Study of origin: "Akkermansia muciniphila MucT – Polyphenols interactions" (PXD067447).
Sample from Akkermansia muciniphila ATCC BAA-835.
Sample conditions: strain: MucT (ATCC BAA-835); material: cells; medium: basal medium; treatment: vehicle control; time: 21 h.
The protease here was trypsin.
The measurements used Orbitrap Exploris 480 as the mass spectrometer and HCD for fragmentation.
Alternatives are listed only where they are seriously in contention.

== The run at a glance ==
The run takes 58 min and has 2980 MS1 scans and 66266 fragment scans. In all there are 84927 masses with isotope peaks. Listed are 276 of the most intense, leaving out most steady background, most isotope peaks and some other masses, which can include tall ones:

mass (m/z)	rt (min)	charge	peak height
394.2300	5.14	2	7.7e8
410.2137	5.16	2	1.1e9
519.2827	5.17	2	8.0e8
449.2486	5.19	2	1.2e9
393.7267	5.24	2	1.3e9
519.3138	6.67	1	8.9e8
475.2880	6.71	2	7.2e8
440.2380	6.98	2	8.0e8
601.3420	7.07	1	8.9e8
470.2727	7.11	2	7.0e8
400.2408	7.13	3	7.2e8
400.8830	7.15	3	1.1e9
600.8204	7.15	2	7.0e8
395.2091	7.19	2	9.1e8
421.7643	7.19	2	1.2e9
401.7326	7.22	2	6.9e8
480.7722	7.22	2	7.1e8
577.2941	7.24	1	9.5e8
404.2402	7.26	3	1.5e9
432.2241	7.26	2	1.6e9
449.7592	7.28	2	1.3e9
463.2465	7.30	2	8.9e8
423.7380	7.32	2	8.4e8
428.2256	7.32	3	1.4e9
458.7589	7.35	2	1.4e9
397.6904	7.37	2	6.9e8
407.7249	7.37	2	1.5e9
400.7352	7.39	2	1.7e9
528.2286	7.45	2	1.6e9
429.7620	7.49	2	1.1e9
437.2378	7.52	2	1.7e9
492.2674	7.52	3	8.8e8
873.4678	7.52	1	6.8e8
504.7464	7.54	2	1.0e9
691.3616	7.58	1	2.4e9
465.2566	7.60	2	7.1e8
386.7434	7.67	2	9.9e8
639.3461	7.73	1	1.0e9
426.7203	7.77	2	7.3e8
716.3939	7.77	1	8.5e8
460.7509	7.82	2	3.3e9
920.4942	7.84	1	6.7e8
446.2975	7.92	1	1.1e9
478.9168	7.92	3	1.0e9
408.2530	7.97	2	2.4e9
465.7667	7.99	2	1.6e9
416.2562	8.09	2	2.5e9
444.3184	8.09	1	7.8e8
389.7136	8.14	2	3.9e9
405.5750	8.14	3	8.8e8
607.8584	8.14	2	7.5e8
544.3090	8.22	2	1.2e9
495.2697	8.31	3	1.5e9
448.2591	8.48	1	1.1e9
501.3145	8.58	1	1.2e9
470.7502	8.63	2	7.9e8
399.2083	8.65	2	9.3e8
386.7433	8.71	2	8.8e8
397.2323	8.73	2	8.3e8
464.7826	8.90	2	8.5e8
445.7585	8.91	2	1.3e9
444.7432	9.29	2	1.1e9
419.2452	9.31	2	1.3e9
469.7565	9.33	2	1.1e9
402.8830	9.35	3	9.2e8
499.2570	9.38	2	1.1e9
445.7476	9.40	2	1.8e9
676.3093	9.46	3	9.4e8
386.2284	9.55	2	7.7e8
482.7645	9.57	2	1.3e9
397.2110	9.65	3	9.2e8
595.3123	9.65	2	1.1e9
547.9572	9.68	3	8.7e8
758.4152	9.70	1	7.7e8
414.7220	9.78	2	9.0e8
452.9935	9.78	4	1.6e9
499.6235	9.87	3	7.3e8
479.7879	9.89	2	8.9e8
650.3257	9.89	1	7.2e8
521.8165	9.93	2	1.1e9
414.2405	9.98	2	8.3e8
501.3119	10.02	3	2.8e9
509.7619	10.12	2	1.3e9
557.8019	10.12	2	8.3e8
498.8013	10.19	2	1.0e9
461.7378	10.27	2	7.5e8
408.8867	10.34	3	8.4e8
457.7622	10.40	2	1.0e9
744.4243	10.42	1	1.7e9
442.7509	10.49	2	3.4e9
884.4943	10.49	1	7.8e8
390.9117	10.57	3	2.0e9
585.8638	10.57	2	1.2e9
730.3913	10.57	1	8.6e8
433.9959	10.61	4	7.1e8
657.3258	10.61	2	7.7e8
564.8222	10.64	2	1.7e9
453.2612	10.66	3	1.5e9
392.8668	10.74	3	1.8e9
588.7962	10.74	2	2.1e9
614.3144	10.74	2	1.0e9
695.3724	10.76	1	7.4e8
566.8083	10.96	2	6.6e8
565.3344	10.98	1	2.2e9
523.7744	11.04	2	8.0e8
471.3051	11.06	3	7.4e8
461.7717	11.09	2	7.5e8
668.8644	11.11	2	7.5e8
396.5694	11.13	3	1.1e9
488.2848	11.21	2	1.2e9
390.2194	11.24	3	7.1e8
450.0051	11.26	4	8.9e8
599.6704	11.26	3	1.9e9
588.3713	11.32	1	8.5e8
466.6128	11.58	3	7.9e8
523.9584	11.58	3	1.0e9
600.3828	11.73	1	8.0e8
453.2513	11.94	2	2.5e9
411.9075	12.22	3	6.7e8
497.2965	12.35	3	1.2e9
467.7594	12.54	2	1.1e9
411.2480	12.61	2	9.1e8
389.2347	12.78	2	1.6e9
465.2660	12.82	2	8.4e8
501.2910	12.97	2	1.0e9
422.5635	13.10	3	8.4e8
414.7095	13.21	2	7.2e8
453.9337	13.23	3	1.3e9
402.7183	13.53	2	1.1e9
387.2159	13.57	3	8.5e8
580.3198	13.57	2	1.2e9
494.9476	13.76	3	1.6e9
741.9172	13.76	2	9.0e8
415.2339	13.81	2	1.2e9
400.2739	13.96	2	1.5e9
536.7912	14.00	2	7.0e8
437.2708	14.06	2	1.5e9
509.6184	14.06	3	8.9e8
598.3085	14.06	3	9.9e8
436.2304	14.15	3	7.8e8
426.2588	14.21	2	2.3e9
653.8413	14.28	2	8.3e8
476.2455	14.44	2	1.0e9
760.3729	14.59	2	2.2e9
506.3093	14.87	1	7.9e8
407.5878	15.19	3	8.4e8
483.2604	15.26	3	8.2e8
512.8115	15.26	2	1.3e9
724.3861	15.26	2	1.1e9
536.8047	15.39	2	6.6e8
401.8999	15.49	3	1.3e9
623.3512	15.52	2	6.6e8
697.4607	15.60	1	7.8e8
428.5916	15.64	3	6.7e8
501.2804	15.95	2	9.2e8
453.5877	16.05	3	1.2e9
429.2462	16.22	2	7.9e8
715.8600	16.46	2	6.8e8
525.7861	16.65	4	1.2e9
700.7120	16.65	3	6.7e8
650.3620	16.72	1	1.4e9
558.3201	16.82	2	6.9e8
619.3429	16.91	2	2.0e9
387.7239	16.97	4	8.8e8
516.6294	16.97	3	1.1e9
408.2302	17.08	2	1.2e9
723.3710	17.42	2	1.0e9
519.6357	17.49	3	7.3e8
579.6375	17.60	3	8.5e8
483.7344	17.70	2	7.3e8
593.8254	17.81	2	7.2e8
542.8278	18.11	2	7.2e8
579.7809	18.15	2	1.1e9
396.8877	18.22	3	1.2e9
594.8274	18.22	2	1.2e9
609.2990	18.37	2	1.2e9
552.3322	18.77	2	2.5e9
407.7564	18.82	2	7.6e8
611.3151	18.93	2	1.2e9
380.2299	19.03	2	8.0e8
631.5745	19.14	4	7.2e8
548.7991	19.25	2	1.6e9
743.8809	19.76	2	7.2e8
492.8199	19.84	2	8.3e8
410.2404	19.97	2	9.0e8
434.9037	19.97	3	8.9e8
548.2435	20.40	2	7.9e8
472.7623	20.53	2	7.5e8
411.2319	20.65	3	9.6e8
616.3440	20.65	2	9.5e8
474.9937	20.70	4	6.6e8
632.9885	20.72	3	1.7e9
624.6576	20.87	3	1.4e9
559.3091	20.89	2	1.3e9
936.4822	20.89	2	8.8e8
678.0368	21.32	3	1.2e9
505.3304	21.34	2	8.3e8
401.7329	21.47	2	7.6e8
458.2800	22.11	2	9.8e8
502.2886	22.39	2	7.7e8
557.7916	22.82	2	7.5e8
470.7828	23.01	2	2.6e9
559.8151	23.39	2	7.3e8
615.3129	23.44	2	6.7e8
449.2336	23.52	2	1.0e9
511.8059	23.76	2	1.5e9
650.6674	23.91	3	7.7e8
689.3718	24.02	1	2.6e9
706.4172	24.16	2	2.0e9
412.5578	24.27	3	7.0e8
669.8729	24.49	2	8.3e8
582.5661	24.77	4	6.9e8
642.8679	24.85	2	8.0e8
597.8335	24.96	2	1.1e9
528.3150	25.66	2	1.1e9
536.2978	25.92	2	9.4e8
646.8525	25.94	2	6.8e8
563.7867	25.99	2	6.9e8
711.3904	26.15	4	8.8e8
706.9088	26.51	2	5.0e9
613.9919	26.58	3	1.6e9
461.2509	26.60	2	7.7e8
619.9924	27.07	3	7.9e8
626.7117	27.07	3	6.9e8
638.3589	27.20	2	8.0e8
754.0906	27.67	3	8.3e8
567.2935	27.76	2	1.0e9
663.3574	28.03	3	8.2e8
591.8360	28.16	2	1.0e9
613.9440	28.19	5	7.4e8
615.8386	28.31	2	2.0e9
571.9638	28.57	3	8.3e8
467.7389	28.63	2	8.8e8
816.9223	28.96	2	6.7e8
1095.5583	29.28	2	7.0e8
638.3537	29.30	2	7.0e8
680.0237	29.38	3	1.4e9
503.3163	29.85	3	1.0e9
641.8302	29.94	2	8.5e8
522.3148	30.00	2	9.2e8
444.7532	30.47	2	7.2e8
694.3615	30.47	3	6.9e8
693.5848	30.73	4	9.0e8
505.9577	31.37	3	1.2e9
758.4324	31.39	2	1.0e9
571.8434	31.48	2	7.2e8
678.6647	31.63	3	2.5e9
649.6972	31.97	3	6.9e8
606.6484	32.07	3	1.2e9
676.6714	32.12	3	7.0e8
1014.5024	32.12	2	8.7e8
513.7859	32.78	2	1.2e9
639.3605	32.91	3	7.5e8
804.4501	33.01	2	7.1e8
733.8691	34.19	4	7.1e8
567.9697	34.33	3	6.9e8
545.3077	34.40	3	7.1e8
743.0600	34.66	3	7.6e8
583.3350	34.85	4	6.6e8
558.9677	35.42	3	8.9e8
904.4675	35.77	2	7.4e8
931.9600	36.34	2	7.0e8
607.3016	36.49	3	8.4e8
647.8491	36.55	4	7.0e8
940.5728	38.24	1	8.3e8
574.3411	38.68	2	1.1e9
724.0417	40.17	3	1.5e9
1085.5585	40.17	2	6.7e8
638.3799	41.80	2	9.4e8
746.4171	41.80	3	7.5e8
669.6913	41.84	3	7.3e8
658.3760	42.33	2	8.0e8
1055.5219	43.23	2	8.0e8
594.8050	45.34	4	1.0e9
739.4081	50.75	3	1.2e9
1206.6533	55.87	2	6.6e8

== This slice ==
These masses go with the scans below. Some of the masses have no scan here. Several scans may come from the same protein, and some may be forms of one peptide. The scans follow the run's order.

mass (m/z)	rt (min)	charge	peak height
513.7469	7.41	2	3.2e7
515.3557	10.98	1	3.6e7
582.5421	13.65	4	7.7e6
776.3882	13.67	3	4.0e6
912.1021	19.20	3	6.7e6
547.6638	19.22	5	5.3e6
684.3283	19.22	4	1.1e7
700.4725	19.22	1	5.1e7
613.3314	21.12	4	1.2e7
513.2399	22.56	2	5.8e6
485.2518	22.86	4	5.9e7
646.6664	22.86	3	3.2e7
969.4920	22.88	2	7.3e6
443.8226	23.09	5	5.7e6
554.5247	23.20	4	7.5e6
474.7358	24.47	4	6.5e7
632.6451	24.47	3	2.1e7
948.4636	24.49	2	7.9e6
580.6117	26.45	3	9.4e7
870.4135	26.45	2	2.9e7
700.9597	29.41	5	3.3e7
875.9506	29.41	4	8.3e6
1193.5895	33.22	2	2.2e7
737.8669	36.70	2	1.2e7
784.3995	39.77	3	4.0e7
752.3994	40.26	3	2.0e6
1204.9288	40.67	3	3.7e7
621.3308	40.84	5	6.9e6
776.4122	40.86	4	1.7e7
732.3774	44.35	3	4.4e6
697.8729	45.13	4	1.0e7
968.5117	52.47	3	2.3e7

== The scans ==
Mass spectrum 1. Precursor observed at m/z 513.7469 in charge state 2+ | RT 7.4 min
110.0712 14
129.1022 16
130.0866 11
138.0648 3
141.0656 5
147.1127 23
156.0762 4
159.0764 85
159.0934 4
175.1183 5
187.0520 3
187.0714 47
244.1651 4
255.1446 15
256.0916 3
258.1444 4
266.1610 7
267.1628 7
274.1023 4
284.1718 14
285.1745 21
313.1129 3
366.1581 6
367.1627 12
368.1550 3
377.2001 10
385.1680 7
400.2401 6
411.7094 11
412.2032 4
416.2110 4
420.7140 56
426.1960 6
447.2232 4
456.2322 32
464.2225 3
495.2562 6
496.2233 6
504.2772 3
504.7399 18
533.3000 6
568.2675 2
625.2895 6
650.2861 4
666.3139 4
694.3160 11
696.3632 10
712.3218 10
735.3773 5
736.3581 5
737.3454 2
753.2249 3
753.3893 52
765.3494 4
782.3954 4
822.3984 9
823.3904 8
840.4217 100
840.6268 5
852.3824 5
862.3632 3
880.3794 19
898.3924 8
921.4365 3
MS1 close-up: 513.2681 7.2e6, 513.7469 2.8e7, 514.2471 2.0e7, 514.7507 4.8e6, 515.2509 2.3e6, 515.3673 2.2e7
Assigned peaks:
147.1127 y1 +K
377.2001 y3 +TE
533.3000 y4 +R
696.3632 y5 +Y
753.3893 y6 +G
840.4217 y7 +S
420.7140 y7++
456.2322 y8++ +A
187.0714 b2 +DA
274.1023 b3 +S
650.2861 b6 +GYR
880.3794 b8 +TE
129.1022 y1-H2O
130.0866 y1-NH3
258.1444 y2-H2O
735.3773 y6-H2O
736.3581 y6-NH3
823.3904 y7-NH3
411.7094 y7-H2O++
412.2032 y7-NH3++
447.2232 y8-H2O++
256.0916 b3-H2O
313.1129 b4-H2O
367.1627 b7-H2O++
862.3632 b8-H2O
159.0764 a2
852.3824 a8
504.7399 prec-H2O++
464.2225 int. SGYR
Candidate sequences:
1. DASGYRTEK: confident

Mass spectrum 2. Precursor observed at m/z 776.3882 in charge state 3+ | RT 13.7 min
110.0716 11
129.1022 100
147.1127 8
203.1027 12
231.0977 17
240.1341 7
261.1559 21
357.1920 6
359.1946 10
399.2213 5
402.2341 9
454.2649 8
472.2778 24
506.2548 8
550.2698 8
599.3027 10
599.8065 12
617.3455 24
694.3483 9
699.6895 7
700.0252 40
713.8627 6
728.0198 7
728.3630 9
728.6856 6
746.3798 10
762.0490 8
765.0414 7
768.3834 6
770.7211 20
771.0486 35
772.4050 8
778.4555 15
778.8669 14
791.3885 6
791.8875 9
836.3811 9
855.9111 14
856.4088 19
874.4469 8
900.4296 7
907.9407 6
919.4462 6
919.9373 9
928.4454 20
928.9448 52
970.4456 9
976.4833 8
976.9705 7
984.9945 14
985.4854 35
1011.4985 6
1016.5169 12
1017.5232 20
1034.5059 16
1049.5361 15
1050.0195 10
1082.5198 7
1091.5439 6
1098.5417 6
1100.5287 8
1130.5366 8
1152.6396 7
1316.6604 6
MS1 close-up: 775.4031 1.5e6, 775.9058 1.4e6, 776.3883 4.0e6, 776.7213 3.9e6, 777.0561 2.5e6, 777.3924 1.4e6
Assigned peaks:
147.1127 y1 +K
261.1559 y2 +N
617.3455 y5 +PMK
746.3798 y6 +E
874.4469 y7 +Q
1011.4985 y8 +H
506.2548 y8++
1098.5417 y9 +S
599.3027 y10++ +V
928.4454 y16++
984.9945 y17++ +L
699.6895 y18+++ +K
231.0977 b2 +TE
359.1946 b3 +K
472.2778 b4 +L
1130.5366 b10
1316.6604 b12 +VS
791.3885 b14++ +HQ
855.9111 b15++ +E
129.1022 y1-H2O
728.3630 y6-H2O
919.4462 y16-H2O++
919.9373 y16-NH3++
976.4833 y17-NH3++
454.2649 b4-H2O
1082.5198 b19-NH3++
203.1027 a2
770.7211 prec-NH3+++
110.0716 immonium H
599.8065 y10++ 13C
771.0486 prec-NH3+++ 13C
791.8875 b14++ 13C
856.4088 b15++ 13C
Candidate sequences:
1. TEKLGKDGWDVSHQEPMKNK: confident

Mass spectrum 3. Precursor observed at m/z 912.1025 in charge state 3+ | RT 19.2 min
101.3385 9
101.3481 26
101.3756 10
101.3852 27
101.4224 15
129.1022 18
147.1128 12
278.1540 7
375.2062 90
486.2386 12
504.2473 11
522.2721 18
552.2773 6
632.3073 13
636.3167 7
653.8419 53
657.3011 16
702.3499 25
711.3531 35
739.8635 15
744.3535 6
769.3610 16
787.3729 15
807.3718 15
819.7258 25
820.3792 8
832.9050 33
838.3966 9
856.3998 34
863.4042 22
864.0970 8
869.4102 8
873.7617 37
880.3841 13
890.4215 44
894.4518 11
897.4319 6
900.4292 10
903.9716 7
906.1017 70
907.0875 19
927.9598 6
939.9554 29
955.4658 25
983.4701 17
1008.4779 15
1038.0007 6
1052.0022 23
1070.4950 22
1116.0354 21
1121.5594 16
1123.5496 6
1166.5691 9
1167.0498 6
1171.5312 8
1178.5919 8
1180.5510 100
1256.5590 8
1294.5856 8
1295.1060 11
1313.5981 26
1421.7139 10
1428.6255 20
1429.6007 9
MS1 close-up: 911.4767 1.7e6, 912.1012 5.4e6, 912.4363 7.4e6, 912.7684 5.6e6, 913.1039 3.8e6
Assigned peaks:
147.1128 y1 +K
278.1540 y2 +M
375.2062 y3 +P
504.2473 y4 +E
632.3073 y5 +Q
769.3610 y6 +H
856.3998 y7 +S
955.4658 y8 +V
1070.4950 y9 +D
1256.5590 y10 +W
1313.5981 y11 +G
657.3011 y11++
1428.6255 y12 +D
807.3718 y14++ +GK
927.9598 y16++ +KL
873.7617 y23+++
880.3841 b8
1008.4779 b9 +K
1121.5594 b10 +L
1178.5919 b11 +G
653.8419 b12++ +K
1421.7139 b13 +D
711.3531 b13++
739.8635 b14++ +G
832.9050 b15++ +W
890.4215 b16++ +D
939.9554 b17++ +V
983.4701 b18++ +S
1052.0022 b19++ +H
1116.0354 b20++ +Q
1180.5510 b21++ +E
1294.5856 b23++ +PM
129.1022 y1-H2O
486.2386 y4-H2O
838.3966 y7-H2O
552.2773 b10-H2O++
702.3499 b13-H2O++
1171.5312 b21-H2O++
906.1017 prec-H2O+++
Candidate sequences:
1. DASGYRTEKLGKDGWDVSHQEPMK: confident

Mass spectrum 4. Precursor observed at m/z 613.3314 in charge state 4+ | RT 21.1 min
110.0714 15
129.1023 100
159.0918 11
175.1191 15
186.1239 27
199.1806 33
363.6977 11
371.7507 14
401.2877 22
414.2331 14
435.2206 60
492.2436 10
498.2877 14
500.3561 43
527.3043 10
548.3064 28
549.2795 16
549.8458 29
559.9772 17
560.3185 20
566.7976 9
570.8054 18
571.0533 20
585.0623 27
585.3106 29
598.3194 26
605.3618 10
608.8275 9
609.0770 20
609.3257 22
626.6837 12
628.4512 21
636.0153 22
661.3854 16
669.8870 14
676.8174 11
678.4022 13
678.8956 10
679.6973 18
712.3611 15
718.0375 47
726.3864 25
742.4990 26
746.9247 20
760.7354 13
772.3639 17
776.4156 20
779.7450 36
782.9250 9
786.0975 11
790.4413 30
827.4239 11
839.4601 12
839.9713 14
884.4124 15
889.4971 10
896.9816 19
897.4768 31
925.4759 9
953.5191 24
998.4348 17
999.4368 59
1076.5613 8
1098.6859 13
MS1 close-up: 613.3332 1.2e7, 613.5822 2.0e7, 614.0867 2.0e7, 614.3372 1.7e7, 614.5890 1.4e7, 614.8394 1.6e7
Assigned peaks:
175.1191 y1 +R
401.2877 y3 +LL
500.3561 y4 +V
628.4512 y5 +K
742.4990 y6 +N
371.7507 y6++
1098.6859 y9 +PMK
549.8458 y9++
678.4022 y11++ +QE
746.9247 y12++ +H
498.2877 y12+++
790.4413 y13++ +S
527.3043 y13+++
839.9713 y14++ +V
560.3185 y14+++
679.6973 y17+++ +GWD
1076.5613 y18++ +D
718.0375 y18+++
760.7354 y19+++ +K
570.8054 y19++++
779.7450 y20+++ +G
585.0623 y20++++
414.2331 b4
772.3639 b7 +GWD
676.8174 b12++
605.3618 y10-H2O++
669.8870 y11-NH3++
608.8275 prec-H2O++++
609.0770 prec-NH3++++
186.1239 int. GK
110.0714 immonium H
159.0918 immonium W
571.0533 y19++++ 13C
585.3106 y20++++ 13C
609.3257 prec-NH3++++ 13C
Candidate sequences:
1. LGKDGWDVSHQEPMKNKVLLR: confident

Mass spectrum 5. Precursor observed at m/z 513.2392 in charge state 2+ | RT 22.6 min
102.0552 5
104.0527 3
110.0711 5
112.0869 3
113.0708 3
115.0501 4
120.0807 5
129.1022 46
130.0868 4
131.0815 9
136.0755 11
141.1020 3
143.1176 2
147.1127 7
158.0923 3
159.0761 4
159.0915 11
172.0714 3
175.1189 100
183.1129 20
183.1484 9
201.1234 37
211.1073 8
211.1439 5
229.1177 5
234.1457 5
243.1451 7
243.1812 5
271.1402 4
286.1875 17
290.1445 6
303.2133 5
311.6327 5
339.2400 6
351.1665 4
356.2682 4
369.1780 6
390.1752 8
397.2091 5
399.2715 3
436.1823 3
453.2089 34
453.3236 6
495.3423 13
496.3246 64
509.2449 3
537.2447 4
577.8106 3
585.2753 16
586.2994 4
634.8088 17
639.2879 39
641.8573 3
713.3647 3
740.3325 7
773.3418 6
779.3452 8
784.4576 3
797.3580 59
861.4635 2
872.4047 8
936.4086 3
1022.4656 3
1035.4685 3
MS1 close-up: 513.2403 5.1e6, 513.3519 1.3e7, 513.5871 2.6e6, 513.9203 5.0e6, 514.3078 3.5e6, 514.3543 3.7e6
Assigned peaks:
175.1189 y1 +R
290.1445 y2 +D
453.2089 y3 +Y
639.2879 y4 +W
740.3325 y5 +T
797.3580 y6 +G
229.1177 b2 +EV
158.0923 y1-NH3
436.1823 y3-NH3
311.6327 y4-NH3++
779.3452 y6-H2O
390.1752 y6-H2O++
211.1073 b2-H2O
369.1780 b4-H2O
102.0552 a1
201.1234 a2
131.0815 int. GT-CO
159.0761 int. GT
112.0869 immonium R-NH3
136.0755 immonium Y
159.0915 immonium W
Candidate sequences:
1. EVGTWYDR: confident

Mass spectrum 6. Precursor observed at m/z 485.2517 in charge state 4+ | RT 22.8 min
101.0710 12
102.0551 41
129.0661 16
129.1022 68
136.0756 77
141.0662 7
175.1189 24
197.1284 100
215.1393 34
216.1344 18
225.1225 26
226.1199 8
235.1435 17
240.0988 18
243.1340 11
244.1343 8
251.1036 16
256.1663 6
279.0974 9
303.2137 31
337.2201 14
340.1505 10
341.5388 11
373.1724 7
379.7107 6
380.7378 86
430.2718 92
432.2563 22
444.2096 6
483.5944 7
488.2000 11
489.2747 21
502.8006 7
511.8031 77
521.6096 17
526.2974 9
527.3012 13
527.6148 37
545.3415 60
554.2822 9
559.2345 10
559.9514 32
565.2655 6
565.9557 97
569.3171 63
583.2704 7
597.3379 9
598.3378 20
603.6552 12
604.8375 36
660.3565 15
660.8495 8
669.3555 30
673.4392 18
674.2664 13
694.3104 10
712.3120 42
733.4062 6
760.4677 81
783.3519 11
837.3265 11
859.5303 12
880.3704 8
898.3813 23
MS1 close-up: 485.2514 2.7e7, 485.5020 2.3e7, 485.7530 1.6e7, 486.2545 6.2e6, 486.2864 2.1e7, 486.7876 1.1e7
Assigned peaks:
175.1189 y1 +R
303.2137 y2 +K
432.2563 y3 +E
545.3415 y4 +L
673.4392 y5 +K
337.2201 y5++
760.4677 y6 +S
380.7378 y6++
859.5303 y7 +V
430.2718 y7++
511.8031 y8++ +Y
341.5388 y8+++
569.3171 y9++ +D
604.8375 y10++ +A
669.3555 y11++ +E
733.4062 y12++ +K
489.2747 y12+++
527.6148 y13+++ +D
565.9557 y14+++ +D
603.6552 y15+++ +L
243.1340 b2 +EL
502.8006 y8-H2O++
660.3565 y11-H2O++
660.8495 y11-NH3++
225.1225 b2-H2O
340.1505 b3-H2O
583.2704 b5-H2O
712.3120 b6-H2O
783.3519 b7-H2O
898.3813 b8-H2O
102.0551 a1
215.1393 a2
216.1344 int. SK
251.1036 int. DY-CO
279.0974 int. DY
373.1724 int. DKE
444.2096 int. DKEA
488.2000 int. DDKE
136.0756 immonium Y
Candidate sequences:
1. ELDDKEADYVSKLEKR: confident

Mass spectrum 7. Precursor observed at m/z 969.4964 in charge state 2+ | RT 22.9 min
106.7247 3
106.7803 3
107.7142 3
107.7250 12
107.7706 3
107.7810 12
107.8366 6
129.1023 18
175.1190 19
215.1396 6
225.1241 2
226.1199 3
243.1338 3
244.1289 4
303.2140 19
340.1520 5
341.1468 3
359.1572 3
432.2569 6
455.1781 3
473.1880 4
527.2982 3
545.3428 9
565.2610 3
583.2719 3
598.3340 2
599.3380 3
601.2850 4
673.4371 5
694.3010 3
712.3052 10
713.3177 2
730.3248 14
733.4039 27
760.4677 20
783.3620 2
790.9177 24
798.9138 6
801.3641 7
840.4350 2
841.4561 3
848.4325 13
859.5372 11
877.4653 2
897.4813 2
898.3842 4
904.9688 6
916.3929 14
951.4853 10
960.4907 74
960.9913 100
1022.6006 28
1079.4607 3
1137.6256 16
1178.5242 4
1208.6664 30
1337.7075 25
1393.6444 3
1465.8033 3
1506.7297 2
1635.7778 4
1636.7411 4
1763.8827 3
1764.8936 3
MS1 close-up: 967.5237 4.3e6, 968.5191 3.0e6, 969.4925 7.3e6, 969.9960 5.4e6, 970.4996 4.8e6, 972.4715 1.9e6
The same neutral mass as scan 6, in a different charge state and at about the same time. Shared peaks include scan 6's y1, y2, y3, y4, y5, y6, y7 and y12++.
Assigned peaks:
175.1190 y1 +R
303.2140 y2 +K
432.2569 y3 +E
545.3428 y4 +L
673.4371 y5 +K
760.4677 y6 +S
859.5372 y7 +V
1022.6006 y8 +Y
1137.6256 y9 +D
1208.6664 y10 +A
1337.7075 y11 +E
1465.8033 y12 +K
733.4039 y12++
790.9177 y13++ +D
848.4325 y14++ +D
904.9688 y15++ +L
243.1338 b2 +EL
473.1880 b4 +DD
601.2850 b5 +K
730.3248 b6 +E
801.3641 b7 +A
916.3929 b8 +D
1079.4607 b9 +Y
1178.5242 b10 +V
1393.6444 b12 +SK
1506.7297 b13 +L
1635.7778 b14 +E
1763.8827 b15 +K
225.1241 b2-H2O
340.1520 b3-H2O
455.1781 b4-H2O
583.2719 b5-H2O
898.3842 b8-H2O
215.1396 a2
960.4907 prec-H2O++
960.9913 prec-NH3++
244.1289 int. DK
359.1572 int. DDK
1764.8936 b15 13C
Candidate sequences:
1. ELDDKEADYVSKLEKR: confident

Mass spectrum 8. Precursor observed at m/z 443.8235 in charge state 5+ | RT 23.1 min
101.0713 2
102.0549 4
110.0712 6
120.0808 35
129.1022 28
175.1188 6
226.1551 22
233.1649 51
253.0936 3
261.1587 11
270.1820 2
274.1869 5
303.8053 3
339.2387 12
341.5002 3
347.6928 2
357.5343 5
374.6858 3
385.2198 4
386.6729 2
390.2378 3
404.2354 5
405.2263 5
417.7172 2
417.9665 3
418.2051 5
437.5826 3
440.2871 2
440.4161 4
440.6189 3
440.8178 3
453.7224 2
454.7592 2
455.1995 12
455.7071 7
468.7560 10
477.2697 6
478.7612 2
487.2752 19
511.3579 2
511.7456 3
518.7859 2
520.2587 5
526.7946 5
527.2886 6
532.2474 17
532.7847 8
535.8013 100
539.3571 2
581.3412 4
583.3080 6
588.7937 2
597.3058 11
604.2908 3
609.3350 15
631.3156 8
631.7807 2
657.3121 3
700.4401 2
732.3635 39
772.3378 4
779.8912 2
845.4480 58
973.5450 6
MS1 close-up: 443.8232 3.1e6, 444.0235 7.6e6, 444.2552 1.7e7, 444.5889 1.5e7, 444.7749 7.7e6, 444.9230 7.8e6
Assigned peaks:
175.1188 y1 +R
274.1869 y2 +V
405.2263 y3 +M
520.2587 y4 +D
657.3121 y5 +H
772.3378 y6 +D
386.6729 y6++
455.1995 y7++ +H
303.8053 y7+++
511.7456 y8++ +I
341.5002 y8+++
347.6928 b5++
404.2354 b6++ +I
468.7560 b7++ +E
532.7847 b8++ +Q
597.3058 b9++ +E
779.8912 b12++ +IHD
604.2908 b14+++ +HD
631.7807 y10-NH3++
588.7937 b9-NH3++
440.4161 prec-NH3^5
101.0713 immonium Q
102.0549 immonium E
110.0712 immonium H
120.0808 immonium F
440.6189 prec-NH3^5 13C
440.8178 prec-NH3^5 13C2
Candidate sequences:
1. YRRFAIEQEIHDHDMVR: confident
Likely co-fragmented peptide: LFPKITVNNER (3+), giving b2 261.1587, y3 418.2051, y4 532.2474, y5 631.3156, b6 700.4401, y6 732.3635, y7 845.4480, y8 973.5450

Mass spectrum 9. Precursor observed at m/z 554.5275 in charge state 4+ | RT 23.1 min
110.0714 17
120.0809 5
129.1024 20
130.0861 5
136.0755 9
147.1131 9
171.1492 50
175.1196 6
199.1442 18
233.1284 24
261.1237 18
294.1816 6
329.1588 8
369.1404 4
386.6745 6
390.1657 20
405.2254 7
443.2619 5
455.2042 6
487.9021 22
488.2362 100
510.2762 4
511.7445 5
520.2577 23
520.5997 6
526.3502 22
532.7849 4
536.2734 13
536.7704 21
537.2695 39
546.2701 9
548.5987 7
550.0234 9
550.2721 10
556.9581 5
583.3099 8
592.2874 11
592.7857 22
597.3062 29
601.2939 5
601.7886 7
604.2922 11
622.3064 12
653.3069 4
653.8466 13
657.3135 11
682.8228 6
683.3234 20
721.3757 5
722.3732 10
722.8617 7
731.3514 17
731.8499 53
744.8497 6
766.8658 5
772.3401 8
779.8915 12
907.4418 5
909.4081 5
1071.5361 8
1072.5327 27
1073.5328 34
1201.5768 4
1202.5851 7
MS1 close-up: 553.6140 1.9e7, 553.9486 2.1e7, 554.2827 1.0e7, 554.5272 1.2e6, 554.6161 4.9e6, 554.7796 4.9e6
The same neutral mass as scan 8, at another charge and at about the same time. The peaks in common include that scan's y1, y3, y4, y5, y6, y6++, y7++ and y8++.
Assigned peaks:
175.1196 y1 +R
405.2254 y3 +MV
520.2577 y4 +D
657.3135 y5 +H
329.1588 y5++
772.3401 y6 +D
386.6745 y6++
909.4081 y7 +H
455.2042 y7++
511.7445 y8++ +I
532.7849 b8++
597.3062 b9++ +E
653.8466 b10++ +I
722.3732 b11++ +H
779.8915 b12++ +D
604.2922 b14+++ +HD
550.0234 prec-H2O++++
550.2721 prec-NH3++++
110.0714 immonium H
120.0809 immonium F
136.0755 immonium Y
Candidate sequences:
1. YRRFAIEQEIHDHDMVR: confident

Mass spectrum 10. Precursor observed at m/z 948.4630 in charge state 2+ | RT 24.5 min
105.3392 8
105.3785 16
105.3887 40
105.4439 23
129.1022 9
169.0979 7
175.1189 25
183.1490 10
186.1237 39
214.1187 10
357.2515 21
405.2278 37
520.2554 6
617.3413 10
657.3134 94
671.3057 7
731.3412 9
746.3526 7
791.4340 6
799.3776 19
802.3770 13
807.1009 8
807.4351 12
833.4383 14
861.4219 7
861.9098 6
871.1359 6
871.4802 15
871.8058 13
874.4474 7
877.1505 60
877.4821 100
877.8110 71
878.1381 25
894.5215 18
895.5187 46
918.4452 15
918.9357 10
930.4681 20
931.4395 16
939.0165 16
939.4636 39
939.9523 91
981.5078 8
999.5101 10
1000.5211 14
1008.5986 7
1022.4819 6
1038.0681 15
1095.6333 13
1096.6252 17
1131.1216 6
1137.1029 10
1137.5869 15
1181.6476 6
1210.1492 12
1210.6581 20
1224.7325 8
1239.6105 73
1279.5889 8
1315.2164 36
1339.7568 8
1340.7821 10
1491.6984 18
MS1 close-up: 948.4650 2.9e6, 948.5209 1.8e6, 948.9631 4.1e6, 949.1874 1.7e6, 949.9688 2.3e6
Compared with scan 9, this peptide measures about 319.17 Da lighter. Shared peaks include scan 9's y1, y3, y4 and y5.
Assigned peaks:
175.1189 y1 +R
405.2278 y3 +MV
520.2554 y4 +D
657.3134 y5 +H
1022.4819 y8 +IHD
1279.5889 y10 +QE
617.3413 b5
874.4474 b7 +QE
1239.6105 b10 +IHD
1491.6984 b12 +HD
746.3526 b12++
939.4636 prec-H2O++
939.9523 prec-NH3++
Candidate sequences:
1. RFAIEQEIHDHDMVR: fairly confident

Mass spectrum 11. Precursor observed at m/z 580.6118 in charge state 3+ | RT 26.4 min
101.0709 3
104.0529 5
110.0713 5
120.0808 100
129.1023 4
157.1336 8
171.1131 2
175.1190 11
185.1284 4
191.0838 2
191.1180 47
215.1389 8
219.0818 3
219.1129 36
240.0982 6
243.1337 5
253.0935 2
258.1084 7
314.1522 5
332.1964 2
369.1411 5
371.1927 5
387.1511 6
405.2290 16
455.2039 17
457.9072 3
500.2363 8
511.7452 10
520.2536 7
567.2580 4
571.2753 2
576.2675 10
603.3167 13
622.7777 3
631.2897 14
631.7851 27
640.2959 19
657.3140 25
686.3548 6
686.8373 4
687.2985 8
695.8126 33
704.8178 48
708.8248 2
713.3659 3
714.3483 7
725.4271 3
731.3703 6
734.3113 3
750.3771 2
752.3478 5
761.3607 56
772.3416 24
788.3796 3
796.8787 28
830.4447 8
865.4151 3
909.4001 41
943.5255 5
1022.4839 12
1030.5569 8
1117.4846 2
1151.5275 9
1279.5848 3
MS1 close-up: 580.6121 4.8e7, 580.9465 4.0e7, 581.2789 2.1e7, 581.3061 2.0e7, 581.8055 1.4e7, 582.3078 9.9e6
Against scan 10, the neutral mass is about 156.10 Da lighter. Shared peaks include that scan's y1, y3, y4, y5, y8 and y10.
Assigned peaks:
175.1190 y1 +R
405.2290 y3 +MV
520.2536 y4 +D
657.3140 y5 +H
772.3416 y6 +D
909.4001 y7 +H
455.2039 y7++
1022.4839 y8 +I
511.7452 y8++
1151.5275 y9 +E
576.2675 y9++
1279.5848 y10 +Q
640.2959 y10++
704.8178 y11++ +E
761.3607 y12++ +I
796.8787 y13++ +A
219.1129 b2 +FA
332.1964 b3 +I
567.2580 y9-H2O++
631.2897 y10-H2O++
631.7851 y10-NH3++
695.8126 y11-H2O++
752.3478 y12-H2O++
191.1180 a2
157.1336 int. AI-CO
185.1284 int. AI
215.1389 int. IE-CO
240.0982 int. EQ-H2O
243.1337 int. IE
253.0935 int. HD
258.1084 int. EQ
369.1411 int. EQE-H2O
371.1927 int. IEQ
387.1511 int. EQE
500.2363 int. IEQE
101.0709 immonium Q
104.0529 immonium M
110.0713 immonium H
120.0808 immonium F
Candidate sequences:
1. FAIEQEIHDHDMVR: confident
Likely co-fragmented peptide: MSLVQPEMVK (2+), giving b2 219.0818, y5 603.3167, y7 830.4447, y8 943.5255, y9 1030.5569

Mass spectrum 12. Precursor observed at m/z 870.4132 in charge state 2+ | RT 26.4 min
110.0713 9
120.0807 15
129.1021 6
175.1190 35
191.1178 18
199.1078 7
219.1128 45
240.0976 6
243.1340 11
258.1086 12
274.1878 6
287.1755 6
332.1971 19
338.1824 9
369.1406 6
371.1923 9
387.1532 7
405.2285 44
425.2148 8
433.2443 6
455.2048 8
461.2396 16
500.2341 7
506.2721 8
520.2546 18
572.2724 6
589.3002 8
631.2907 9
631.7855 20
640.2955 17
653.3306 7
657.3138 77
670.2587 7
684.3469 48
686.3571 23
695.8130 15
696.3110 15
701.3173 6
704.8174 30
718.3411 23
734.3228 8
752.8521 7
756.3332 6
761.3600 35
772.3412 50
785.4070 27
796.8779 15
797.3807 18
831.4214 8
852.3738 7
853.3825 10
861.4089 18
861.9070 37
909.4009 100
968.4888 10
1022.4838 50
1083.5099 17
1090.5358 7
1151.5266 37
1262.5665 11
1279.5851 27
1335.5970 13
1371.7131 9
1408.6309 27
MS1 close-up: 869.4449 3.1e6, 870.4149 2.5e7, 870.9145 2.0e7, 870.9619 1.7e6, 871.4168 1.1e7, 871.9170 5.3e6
The same neutral mass as scan 11, in a different charge state and at about the same time. Shared peaks include that scan's y7++, y8, y9, y10, y10++, y11++, y12++ and y13++.
Assigned peaks:
175.1190 y1 +R
274.1878 y2 +V
405.2285 y3 +M
520.2546 y4 +D
657.3138 y5 +H
772.3412 y6 +D
909.4009 y7 +H
455.2048 y7++
1022.4838 y8 +I
1151.5266 y9 +E
1279.5851 y10 +Q
640.2955 y10++
1408.6309 y11 +E
704.8174 y11++
761.3600 y12++ +I
796.8779 y13++ +A
219.1128 b2 +FA
332.1971 b3 +I
461.2396 b4 +E
589.3002 b5 +Q
718.3411 b6 +E
831.4214 b7 +I
968.4888 b8 +H
1083.5099 b9 +D
1335.5970 b11 +HD
1262.5665 y10-NH3
631.2907 y10-H2O++
631.7855 y10-NH3++
695.8130 y11-H2O++
696.3110 y11-NH3++
752.8521 y12-NH3++
572.2724 b5-NH3
701.3173 b6-NH3
191.1178 a2
433.2443 a4
861.4089 prec-H2O++
861.9070 prec-NH3++
240.0976 int. EQ-H2O
243.1340 int. IE
258.1086 int. EQ
369.1406 int. EQE-H2O
371.1923 int. IEQ
387.1532 int. EQE
500.2341 int. IEQE
110.0713 immonium H
120.0807 immonium F
797.3807 y13++ 13C
Candidate sequences:
1. FAIEQEIHDHDMVR: confident

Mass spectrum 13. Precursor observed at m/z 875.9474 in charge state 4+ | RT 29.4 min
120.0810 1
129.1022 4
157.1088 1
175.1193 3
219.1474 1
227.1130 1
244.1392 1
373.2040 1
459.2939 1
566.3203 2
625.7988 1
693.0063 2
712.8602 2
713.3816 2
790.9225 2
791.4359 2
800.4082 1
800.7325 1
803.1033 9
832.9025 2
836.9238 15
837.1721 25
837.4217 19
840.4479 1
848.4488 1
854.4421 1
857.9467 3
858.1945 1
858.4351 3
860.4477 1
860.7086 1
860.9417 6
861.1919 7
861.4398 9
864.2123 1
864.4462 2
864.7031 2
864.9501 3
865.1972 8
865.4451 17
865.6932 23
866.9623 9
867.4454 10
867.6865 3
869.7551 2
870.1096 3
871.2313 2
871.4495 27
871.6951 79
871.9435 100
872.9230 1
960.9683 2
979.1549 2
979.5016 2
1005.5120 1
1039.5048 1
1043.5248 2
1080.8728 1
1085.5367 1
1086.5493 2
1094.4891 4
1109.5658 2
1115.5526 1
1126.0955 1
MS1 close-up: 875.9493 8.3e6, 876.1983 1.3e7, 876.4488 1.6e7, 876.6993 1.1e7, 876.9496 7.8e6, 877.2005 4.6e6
Assigned peaks:
175.1193 y1 +R
566.3203 y4 +LFM
1005.5120 y8
790.9225 y13++
713.3816 y18+++
1126.0955 y19++ +I
803.1033 y20+++ +R
1043.5248 y26+++
1086.5493 y27+++ +E
244.1392 b2 +SR
1094.4891 b9
625.7988 b10++ +R
960.9683 b16++
693.0063 b17+++ +R
800.4082 b20+++ +PPQ
979.1549 b25+++
1109.5658 b28+++ +LFM
157.1088 y1-H2O
1085.5367 y9-NH3
227.1130 b2-NH3
871.4495 prec-H2O++++
871.6951 prec-NH3++++
120.0810 immonium F
871.9435 prec-NH3++++ 13C
Candidate sequences:
1. SREVGTWYDRIQSVNERPPQPPRGELFMR: fairly confident

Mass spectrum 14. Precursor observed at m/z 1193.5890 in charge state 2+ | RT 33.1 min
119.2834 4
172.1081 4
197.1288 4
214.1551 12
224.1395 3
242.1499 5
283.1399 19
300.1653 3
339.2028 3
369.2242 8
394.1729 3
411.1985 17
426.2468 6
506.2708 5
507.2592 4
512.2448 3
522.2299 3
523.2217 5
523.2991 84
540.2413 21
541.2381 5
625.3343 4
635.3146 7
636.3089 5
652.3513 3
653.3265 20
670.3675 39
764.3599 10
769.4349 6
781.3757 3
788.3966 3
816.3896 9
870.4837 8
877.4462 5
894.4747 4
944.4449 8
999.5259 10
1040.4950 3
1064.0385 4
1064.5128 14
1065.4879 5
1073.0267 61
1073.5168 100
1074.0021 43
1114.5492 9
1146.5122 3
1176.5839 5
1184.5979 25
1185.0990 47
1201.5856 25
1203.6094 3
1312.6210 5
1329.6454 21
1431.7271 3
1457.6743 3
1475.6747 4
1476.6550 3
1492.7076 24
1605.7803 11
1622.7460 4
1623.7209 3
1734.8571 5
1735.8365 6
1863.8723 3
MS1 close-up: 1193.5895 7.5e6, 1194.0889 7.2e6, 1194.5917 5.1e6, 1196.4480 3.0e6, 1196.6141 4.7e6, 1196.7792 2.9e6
Assigned peaks:
369.2242 y3 +PPR
426.2468 y4 +G
523.2991 y5 +P
670.3675 y6 +F
769.4349 y7 +V
870.4837 y8 +T
999.5259 y9 +E
1114.5492 y10 +D
1201.5856 y11 +S
1329.6454 y12 +Q
1492.7076 y13 +Y
1605.7803 y14 +L
242.1499 b2 +QL
339.2028 b3 +P
894.4747 b8
1863.8723 b16
1312.6210 y12-NH3
1475.6747 y13-NH3
1064.5128 y19-NH3++
224.1395 b2-H2O
506.2708 b5-H2O
507.2592 b5-NH3
635.3146 b6-NH3
764.3599 b7-NH3
877.4462 b8-NH3
214.1551 a2
283.1399 int. PGQ
411.1985 int. PGQQ
540.2413 int. PGQQE
653.3265 int. PGQQEL
Candidate sequences:
1. QLPGQQELYQSDETVFPGPPR: confident

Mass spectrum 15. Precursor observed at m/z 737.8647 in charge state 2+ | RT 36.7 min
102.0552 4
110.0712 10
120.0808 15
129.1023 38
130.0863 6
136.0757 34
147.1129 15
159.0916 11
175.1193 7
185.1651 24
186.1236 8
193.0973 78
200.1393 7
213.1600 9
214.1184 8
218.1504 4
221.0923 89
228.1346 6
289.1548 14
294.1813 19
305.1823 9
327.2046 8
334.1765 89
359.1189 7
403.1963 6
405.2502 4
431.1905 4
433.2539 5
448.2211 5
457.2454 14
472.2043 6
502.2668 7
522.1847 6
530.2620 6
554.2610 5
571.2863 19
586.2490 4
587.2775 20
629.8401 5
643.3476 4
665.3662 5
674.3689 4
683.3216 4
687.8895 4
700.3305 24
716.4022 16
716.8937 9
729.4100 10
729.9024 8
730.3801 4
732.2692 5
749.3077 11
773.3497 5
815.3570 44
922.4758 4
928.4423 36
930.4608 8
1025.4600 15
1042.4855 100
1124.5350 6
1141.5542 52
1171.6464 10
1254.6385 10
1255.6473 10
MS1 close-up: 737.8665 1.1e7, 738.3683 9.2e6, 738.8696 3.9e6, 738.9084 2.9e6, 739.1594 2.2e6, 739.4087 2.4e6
Assigned peaks:
147.1129 y1 +K
294.1813 y2 +F
457.2454 y3 +Y
571.2863 y4 +N
700.3305 y5 +E
815.3570 y6 +D
928.4423 y7 +L
1042.4855 y8 +N
1141.5542 y9 +V
1254.6385 y10 +L
221.0923 b2 +GY
334.1765 b3 +L
129.1023 y1-H2O
130.0863 y1-NH3
554.2610 y4-NH3
1025.4600 y8-NH3
1124.5350 y9-NH3
530.2620 b5-NH3
643.3476 b6-NH3
193.0973 a2
185.1651 int. LV-CO
186.1236 int. VN-CO
200.1393 int. NL-CO
213.1600 int. LV
214.1184 int. VN
228.1346 int. NL
327.2046 int. LVN
359.1189 int. DEN
472.2043 int. NLDE
522.1847 int. DENY
102.0552 immonium E
120.0808 immonium F
136.0757 immonium Y
1255.6473 y10 13C
Candidate sequences:
1. GYLVNLDENYFK: confident

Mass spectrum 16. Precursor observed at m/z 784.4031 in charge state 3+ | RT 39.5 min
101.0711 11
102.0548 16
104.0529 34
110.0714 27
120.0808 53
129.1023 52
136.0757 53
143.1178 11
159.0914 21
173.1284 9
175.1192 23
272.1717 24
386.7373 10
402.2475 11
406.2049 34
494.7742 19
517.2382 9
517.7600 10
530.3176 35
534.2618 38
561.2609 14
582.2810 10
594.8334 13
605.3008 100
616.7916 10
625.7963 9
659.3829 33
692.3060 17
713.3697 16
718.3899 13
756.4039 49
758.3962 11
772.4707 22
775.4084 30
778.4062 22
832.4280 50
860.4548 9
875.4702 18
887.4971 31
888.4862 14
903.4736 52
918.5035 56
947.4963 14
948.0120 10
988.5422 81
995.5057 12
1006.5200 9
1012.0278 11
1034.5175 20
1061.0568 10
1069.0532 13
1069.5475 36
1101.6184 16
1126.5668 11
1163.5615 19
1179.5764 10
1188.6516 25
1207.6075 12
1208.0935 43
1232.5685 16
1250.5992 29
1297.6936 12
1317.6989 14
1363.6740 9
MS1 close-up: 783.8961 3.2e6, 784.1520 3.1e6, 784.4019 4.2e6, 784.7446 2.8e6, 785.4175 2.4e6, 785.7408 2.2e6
Assigned peaks:
175.1192 y1 +R
402.2475 y3 +VQ
659.3829 y5 +EK
772.4707 y6 +L
386.7373 y6++
887.4971 y7 +D
988.5422 y8 +T
494.7742 y8++
1101.6184 y9 +I
1188.6516 y10 +S
594.8334 y10++
1317.6989 y11 +E
756.4039 b6
903.4736 b7 +F
1034.5175 b8 +M
517.7600 b8++
1163.5615 b9 +E
582.2810 b9++
1250.5992 b10 +S
625.7963 b10++
1363.6740 b11 +I
1232.5685 b10-H2O
616.7916 b10-H2O++
1006.5200 a8
778.4062 prec-H2O+++
101.0711 immonium Q
102.0548 immonium E
104.0529 immonium M
120.0808 immonium F
136.0757 immonium Y
Candidate sequences:
1. RLPYPEFMESITDLEKVQR: fairly confident

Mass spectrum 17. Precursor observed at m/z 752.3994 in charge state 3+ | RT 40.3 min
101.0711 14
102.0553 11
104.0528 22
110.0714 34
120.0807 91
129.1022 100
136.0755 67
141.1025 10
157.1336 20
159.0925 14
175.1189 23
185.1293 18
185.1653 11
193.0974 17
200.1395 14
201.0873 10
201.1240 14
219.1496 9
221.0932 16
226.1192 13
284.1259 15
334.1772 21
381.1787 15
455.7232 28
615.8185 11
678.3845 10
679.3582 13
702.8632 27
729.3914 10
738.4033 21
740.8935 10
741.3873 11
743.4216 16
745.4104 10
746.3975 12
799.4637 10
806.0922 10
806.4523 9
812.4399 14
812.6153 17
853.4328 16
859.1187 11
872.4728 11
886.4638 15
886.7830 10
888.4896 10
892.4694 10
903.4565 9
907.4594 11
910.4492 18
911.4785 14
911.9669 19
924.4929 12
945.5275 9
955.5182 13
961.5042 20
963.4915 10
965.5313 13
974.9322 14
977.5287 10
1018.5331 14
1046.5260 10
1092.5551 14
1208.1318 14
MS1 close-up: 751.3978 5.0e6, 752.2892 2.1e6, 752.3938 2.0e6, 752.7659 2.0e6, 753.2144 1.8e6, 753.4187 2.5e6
Assigned peaks:
799.4637 y7
740.8935 y12++
911.9669 y15++ +NLD
961.5042 y16++ +V
221.0932 b2 +GY
334.1772 b3 +L
129.1022 y1-H2O
903.4565 y15-NH3++
1046.5260 b18-NH3++
193.0974 a2
746.3975 prec-H2O+++
102.0553 immonium E
120.0807 immonium F
136.0755 immonium Y
Candidate sequences:
1. GYLVNLDENYFKVVDEPLK: fairly confident

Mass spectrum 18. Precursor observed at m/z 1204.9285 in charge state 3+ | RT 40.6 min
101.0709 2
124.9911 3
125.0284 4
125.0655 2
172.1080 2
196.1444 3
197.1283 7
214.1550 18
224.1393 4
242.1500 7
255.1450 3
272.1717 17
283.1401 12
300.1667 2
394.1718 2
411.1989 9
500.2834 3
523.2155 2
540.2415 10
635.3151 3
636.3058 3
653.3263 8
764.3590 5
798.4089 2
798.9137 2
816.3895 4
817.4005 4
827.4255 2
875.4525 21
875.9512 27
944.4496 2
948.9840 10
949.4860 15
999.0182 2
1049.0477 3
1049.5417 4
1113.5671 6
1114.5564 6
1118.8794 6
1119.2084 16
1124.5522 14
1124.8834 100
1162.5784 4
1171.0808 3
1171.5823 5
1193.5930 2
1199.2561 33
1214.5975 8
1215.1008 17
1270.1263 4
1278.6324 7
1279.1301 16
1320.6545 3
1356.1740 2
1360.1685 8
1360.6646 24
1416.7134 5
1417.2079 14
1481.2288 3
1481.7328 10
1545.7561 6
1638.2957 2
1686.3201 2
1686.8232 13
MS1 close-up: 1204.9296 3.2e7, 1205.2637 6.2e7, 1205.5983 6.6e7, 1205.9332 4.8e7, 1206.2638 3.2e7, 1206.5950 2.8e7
Assigned peaks:
272.1717 y2 +PR
500.2834 y4 +VE
817.4005 y7 +STE
798.4089 y13++
875.4525 y15++ +PG
948.9840 y16++ +F
1049.0477 y18++ +TV
1113.5671 y19++ +E
1171.0808 y20++ +D
1214.5975 y21++ +S
1278.6324 y22++ +Q
1360.1685 y23++ +Y
1416.7134 y24++ +L
1481.2288 y25++ +E
1686.3201 y29++
1124.5522 y29+++
242.1500 b2 +QL
255.1450 y2-NH3
1481.7328 y12-NH3
1162.5784 y20-NH3++
1270.1263 y22-NH3++
224.1393 b2-H2O
635.3151 b6-NH3
764.3590 b7-NH3
101.0709 a1
214.1550 a2
1199.2561 prec-NH3+++
283.1401 int. PGQ
411.1989 int. PGQQ
540.2415 int. PGQQE
653.3263 int. PGQQEL
798.9137 y13++ 13C
875.9512 y15++ 13C
949.4860 y16++ 13C
1049.5417 y18++ 13C
1171.5823 y20++ 13C
1215.1008 y21++ 13C
1279.1301 y22++ 13C
1360.6646 y23++ 13C
1417.2079 y24++ 13C
Candidate sequences:
1. QLPGQQELYQSDETVFPGPPRWLESTEVEPR: confident

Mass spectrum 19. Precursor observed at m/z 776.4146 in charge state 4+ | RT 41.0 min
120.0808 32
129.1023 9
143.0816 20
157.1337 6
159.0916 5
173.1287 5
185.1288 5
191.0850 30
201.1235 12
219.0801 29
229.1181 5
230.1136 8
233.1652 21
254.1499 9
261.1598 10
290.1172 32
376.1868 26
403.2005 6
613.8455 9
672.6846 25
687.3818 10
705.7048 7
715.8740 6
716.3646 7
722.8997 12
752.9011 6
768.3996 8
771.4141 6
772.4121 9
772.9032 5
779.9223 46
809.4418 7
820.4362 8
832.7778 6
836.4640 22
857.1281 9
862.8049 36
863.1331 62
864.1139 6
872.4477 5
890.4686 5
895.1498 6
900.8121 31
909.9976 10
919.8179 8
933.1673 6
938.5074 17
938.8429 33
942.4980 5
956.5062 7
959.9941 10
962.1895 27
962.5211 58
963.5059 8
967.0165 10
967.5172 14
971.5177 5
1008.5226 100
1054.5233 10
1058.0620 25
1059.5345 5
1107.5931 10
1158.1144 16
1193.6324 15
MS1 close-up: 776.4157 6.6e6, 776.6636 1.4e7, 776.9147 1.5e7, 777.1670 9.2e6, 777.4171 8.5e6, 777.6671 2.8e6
Assigned peaks:
613.8455 y10++
687.3818 y11++ +F
722.8997 y12++ +A
779.9223 y13++ +N
836.4640 y14++ +L
909.9976 y15++ +F
967.0165 y16++ +N
862.8049 y22+++
900.8121 y23+++ +N
938.5074 y24+++ +L
962.1895 y25+++ +A
219.0801 b2 +SM
290.1172 b3 +A
403.2005 b4 +L
772.9032 b14++
129.1023 y1-H2O
771.4141 y13-NH3++
191.0850 a2
120.0808 immonium F
863.1331 y22+++ 13C
938.8429 y24+++ 13C
962.5211 y25+++ 13C
967.5172 y16++ 13C
Candidate sequences:
1. SMALNPDRATLNFLNAFPEEIRLRGEK: fairly confident

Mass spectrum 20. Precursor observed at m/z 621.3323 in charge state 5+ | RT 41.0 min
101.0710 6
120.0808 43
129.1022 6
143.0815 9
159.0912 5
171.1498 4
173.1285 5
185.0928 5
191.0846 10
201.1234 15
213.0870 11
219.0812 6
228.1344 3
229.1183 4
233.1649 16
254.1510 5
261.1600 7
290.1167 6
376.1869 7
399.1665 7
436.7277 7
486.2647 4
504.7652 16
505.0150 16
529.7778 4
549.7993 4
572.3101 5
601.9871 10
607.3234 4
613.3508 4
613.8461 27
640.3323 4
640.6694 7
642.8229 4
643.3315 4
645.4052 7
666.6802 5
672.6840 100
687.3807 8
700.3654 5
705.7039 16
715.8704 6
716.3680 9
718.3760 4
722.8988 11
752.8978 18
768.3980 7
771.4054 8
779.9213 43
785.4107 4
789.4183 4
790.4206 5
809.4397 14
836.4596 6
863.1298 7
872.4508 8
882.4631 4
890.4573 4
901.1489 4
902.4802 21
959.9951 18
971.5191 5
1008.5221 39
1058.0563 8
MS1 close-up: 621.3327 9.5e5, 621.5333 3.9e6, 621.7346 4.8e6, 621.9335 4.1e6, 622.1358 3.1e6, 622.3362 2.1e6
Same neutral mass as scan 19, at another charge and at about the same time. The peaks in common include that scan's b2, b3, y10++, y11++, y12++, y13++ and y14++.
Assigned peaks:
613.8461 y10++
687.3807 y11++ +F
722.8988 y12++ +A
779.9213 y13++ +N
836.4596 y14++ +L
219.0812 b2 +SM
290.1167 b3 +A
642.8229 b12++
129.1022 y1-H2O
771.4054 y13-NH3++
191.0846 a2
120.0808 immonium F
Candidate sequences:
1. SMALNPDRATLNFLNAFPEEIRLRGEK: fairly confident

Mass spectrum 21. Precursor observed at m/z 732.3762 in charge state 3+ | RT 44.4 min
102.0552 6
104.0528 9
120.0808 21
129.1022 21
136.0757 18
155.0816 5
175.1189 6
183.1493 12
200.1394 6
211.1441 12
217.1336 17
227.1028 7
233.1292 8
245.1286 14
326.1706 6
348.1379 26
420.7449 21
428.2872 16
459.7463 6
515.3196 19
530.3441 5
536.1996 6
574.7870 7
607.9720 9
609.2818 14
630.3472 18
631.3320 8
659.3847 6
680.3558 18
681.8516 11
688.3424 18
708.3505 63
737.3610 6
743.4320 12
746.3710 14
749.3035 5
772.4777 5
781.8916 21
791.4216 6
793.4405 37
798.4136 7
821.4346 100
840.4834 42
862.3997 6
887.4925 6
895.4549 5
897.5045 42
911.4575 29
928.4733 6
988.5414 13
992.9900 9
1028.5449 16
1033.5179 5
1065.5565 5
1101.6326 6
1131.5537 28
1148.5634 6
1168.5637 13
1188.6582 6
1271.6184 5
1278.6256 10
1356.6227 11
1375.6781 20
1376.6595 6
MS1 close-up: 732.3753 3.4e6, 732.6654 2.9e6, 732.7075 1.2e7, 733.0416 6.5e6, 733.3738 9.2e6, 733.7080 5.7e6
Relative to scan 16, this peptide measures about 156.08 Da lighter. Recurring here: that scan's y1, y5, y6, y7, y8, y9 and y10.
Assigned peaks:
175.1189 y1 +R
530.3441 y4 +KVQ
659.3847 y5 +E
772.4777 y6 +L
887.4925 y7 +D
988.5414 y8 +T
1101.6326 y9 +I
1188.6582 y10 +S
798.4136 y13++ +FME
911.4575 y15++ +PE
607.9720 y15+++
992.9900 y16++ +Y
211.1441 b2 +LP
183.1493 a2
102.0552 immonium E
104.0528 immonium M
120.0808 immonium F
136.0757 immonium Y
Candidate sequences:
1. LPYPEFMESITDLEKVQR: confident
Likely co-fragmented peptide: GRTMYVIPFCMGPLDSPLAK (3+), giving y4 428.2872, y5 515.3196, b5 609.2818, y6 630.3472, b6 708.3505, y7 743.4320, b7 821.4346, y8 840.4834, y9 897.5045, y10 1028.5449, b9 1065.5565, y11 1131.5537, b10 1168.5637, y12 1278.6256, b12 1356.6227, y13 1375.6781

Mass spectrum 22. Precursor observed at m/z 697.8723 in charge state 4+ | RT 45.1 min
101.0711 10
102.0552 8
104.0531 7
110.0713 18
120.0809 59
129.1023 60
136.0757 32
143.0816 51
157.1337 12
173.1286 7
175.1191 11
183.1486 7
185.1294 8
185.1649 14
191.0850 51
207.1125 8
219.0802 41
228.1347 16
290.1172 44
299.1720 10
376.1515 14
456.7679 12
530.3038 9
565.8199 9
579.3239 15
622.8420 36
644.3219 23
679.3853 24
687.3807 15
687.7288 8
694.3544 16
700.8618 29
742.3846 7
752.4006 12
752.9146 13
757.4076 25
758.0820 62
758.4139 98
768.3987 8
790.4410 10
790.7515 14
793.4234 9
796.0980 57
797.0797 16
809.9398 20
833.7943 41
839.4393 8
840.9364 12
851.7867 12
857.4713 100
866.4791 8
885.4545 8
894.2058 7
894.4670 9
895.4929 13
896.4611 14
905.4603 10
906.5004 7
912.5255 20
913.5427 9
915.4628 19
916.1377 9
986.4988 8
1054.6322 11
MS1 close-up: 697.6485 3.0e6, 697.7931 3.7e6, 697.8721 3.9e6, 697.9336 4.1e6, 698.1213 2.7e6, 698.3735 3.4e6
Compared with scan 20, this peptide measures about 314.17 Da lighter. Recurring here: scan 20's b2 and b3. Shifted by that mass, divided by the ion's charge: scan 20's y10++ to 456.7679 (y7++ here), y11++ to 530.3038 (y8++ here), y12++ to 565.8199 (y9++ here), y13++ to 622.8420 (y10++ here), y14++ to 679.3853 (y11++ here).
Assigned peaks:
175.1191 y1 +R
912.5255 y7
456.7679 y7++
530.3038 y8++ +F
565.8199 y9++ +A
622.8420 y10++ +N
679.3853 y11++ +L
752.9146 y12++ +F
809.9398 y13++ +N
866.4791 y14++ +L
687.3807 y17+++ +RAT
758.0820 y19+++ +PD
796.0980 y20+++ +N
833.7943 y21+++ +L
857.4713 y22+++ +A
219.0802 b2 +SM
290.1172 b3 +A
895.4929 y7-NH3
191.0850 a2
157.1337 int. AL-CO
185.1294 int. AL
228.1347 int. LN
299.1720 int. ALN
102.0552 immonium E
104.0531 immonium M
120.0809 immonium F
758.4139 y19+++ 13C
Candidate sequences:
1. SMALNPDRATLNFLNAFPEEIRLR: confident
Likely co-fragmented peptide: HGANPHFLRDAALLYQSACHTFKLVDGAYIR (5+), giving y5 579.3239, y6 694.3544, y7 793.4234, y8 906.5004

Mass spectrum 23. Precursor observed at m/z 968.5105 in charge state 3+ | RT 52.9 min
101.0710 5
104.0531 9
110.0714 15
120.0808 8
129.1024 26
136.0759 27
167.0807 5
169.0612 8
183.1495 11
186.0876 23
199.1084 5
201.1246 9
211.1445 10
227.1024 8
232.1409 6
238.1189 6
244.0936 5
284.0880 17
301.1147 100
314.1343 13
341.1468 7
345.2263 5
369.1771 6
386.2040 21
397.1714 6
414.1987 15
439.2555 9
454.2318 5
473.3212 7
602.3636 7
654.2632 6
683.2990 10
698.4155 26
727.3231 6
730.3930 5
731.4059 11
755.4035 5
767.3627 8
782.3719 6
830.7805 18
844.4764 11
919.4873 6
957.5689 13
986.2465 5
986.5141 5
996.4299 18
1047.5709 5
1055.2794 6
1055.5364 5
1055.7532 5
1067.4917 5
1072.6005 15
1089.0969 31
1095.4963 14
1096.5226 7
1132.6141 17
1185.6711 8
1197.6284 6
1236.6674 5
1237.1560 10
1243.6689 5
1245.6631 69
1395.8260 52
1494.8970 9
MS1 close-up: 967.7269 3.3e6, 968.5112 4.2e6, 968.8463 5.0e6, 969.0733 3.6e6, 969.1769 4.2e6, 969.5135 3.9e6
Assigned peaks:
232.1409 y2 +GR
345.2263 y3 +L
473.3212 y4 +K
602.3636 y5 +E
731.4059 y6 +E
957.5689 y8 +IL
1072.6005 y9 +D
1395.8260 y12 +PLL
698.4155 y12++
1494.8970 y13 +V
1089.0969 y19++
1132.6141 y20++ +S
1245.6631 y22++ +PE
186.0876 b2 +GQ
301.1147 b3 +D
414.1987 b4 +L
727.3231 b7 +PES
1237.1560 y22-NH3++
169.0612 b2-NH3
284.0880 b3-NH3
397.1714 b4-NH3
386.2040 a4
183.1495 int. LP-CO
199.1084 int. PE-CO
211.1445 int. LP
227.1024 int. PE
244.0936 int. QD
314.1343 int. PES
341.1468 int. PNE
439.2555 int. PLLD
454.2318 int. QDLP
683.2990 int. PNELND
101.0710 immonium Q
Candidate sequences:
1. GQDLPESPNELNDVPLLDILEEKLGR: confident

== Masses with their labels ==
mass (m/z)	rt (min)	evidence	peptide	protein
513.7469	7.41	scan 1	DASGYRTEK	Non-specific serine/threonine protein kinase (B2UMN1)
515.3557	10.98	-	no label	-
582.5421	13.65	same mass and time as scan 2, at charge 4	TEKLGKDGWDVSHQEPMKNK	Non-specific serine/threonine protein kinase (B2UMN1)
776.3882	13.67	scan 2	TEKLGKDGWDVSHQEPMKNK	Non-specific serine/threonine protein kinase (B2UMN1)
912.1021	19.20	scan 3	DASGYRTEKLGKDGWDVSHQEPMK	Non-specific serine/threonine protein kinase (B2UMN1)
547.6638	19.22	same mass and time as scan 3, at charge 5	DASGYRTEKLGKDGWDVSHQEPMK	Non-specific serine/threonine protein kinase (B2UMN1)
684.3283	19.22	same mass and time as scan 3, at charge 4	DASGYRTEKLGKDGWDVSHQEPMK	Non-specific serine/threonine protein kinase (B2UMN1)
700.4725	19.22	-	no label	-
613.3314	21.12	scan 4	LGKDGWDVSHQEPMKNKVLLR	Non-specific serine/threonine protein kinase (B2UMN1)
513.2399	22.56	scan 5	EVGTWYDR	Non-specific serine/threonine protein kinase (B2UMN1)
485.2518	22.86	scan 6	ELDDKEADYVSKLEKR	Non-specific serine/threonine protein kinase (B2UMN1)
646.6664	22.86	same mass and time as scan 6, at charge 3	ELDDKEADYVSKLEKR	Non-specific serine/threonine protein kinase (B2UMN1)
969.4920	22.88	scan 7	ELDDKEADYVSKLEKR	Non-specific serine/threonine protein kinase (B2UMN1)
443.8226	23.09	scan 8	YRRFAIEQEIHDHDMVR	Non-specific serine/threonine protein kinase (B2UMN1)
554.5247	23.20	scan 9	YRRFAIEQEIHDHDMVR	Non-specific serine/threonine protein kinase (B2UMN1)
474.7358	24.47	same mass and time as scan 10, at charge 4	RFAIEQEIHDHDMVR	Non-specific serine/threonine protein kinase (B2UMN1)
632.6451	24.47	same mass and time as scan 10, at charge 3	RFAIEQEIHDHDMVR	Non-specific serine/threonine protein kinase (B2UMN1)
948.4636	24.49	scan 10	RFAIEQEIHDHDMVR	Non-specific serine/threonine protein kinase (B2UMN1)
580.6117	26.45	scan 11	FAIEQEIHDHDMVR	Non-specific serine/threonine protein kinase (B2UMN1)
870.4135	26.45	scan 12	FAIEQEIHDHDMVR	Non-specific serine/threonine protein kinase (B2UMN1)
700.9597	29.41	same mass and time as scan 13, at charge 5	SREVGTWYDRIQSVNERPPQPPRGELFMR	Non-specific serine/threonine protein kinase (B2UMN1)
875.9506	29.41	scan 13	SREVGTWYDRIQSVNERPPQPPRGELFMR	Non-specific serine/threonine protein kinase (B2UMN1)
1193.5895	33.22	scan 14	QLPGQQELYQSDETVFPGPPR	Non-specific serine/threonine protein kinase (B2UMN1)
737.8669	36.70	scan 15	GYLVNLDENYFK	Non-specific serine/threonine protein kinase (B2UMN1)
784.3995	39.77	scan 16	RLPYPEFMESITDLEKVQR	Non-specific serine/threonine protein kinase (B2UMN1)
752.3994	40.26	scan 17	GYLVNLDENYFKVVDEPLK	Non-specific serine/threonine protein kinase (B2UMN1)
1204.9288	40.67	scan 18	QLPGQQELYQSDETVFPGPPRWLESTEVEPR	Non-specific serine/threonine protein kinase (B2UMN1)
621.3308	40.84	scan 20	SMALNPDRATLNFLNAFPEEIRLRGEK	Non-specific serine/threonine protein kinase (B2UMN1)
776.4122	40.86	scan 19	SMALNPDRATLNFLNAFPEEIRLRGEK	Non-specific serine/threonine protein kinase (B2UMN1)
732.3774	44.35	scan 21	LPYPEFMESITDLEKVQR	Non-specific serine/threonine protein kinase (B2UMN1)
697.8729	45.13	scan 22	SMALNPDRATLNFLNAFPEEIRLR	Non-specific serine/threonine protein kinase (B2UMN1)
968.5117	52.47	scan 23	GQDLPESPNELNDVPLLDILEEKLGR	Non-specific serine/threonine protein kinase (B2UMN1)

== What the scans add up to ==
- Scans 1, 2, 3, 4, 5, 6, 7, 8, 9, 10, 11, 12, 13, 14, 15, 16, 17, 18, 19, 20, 21, 22 and 23: 19 peptides of Non-specific serine/threonine protein kinase (Amuc_1769, B2UMN1). These scans cover residues 2-28, 94-152, 190-208, 216-244, 332-350, 381-411 and 476-505 of its 1171 residues.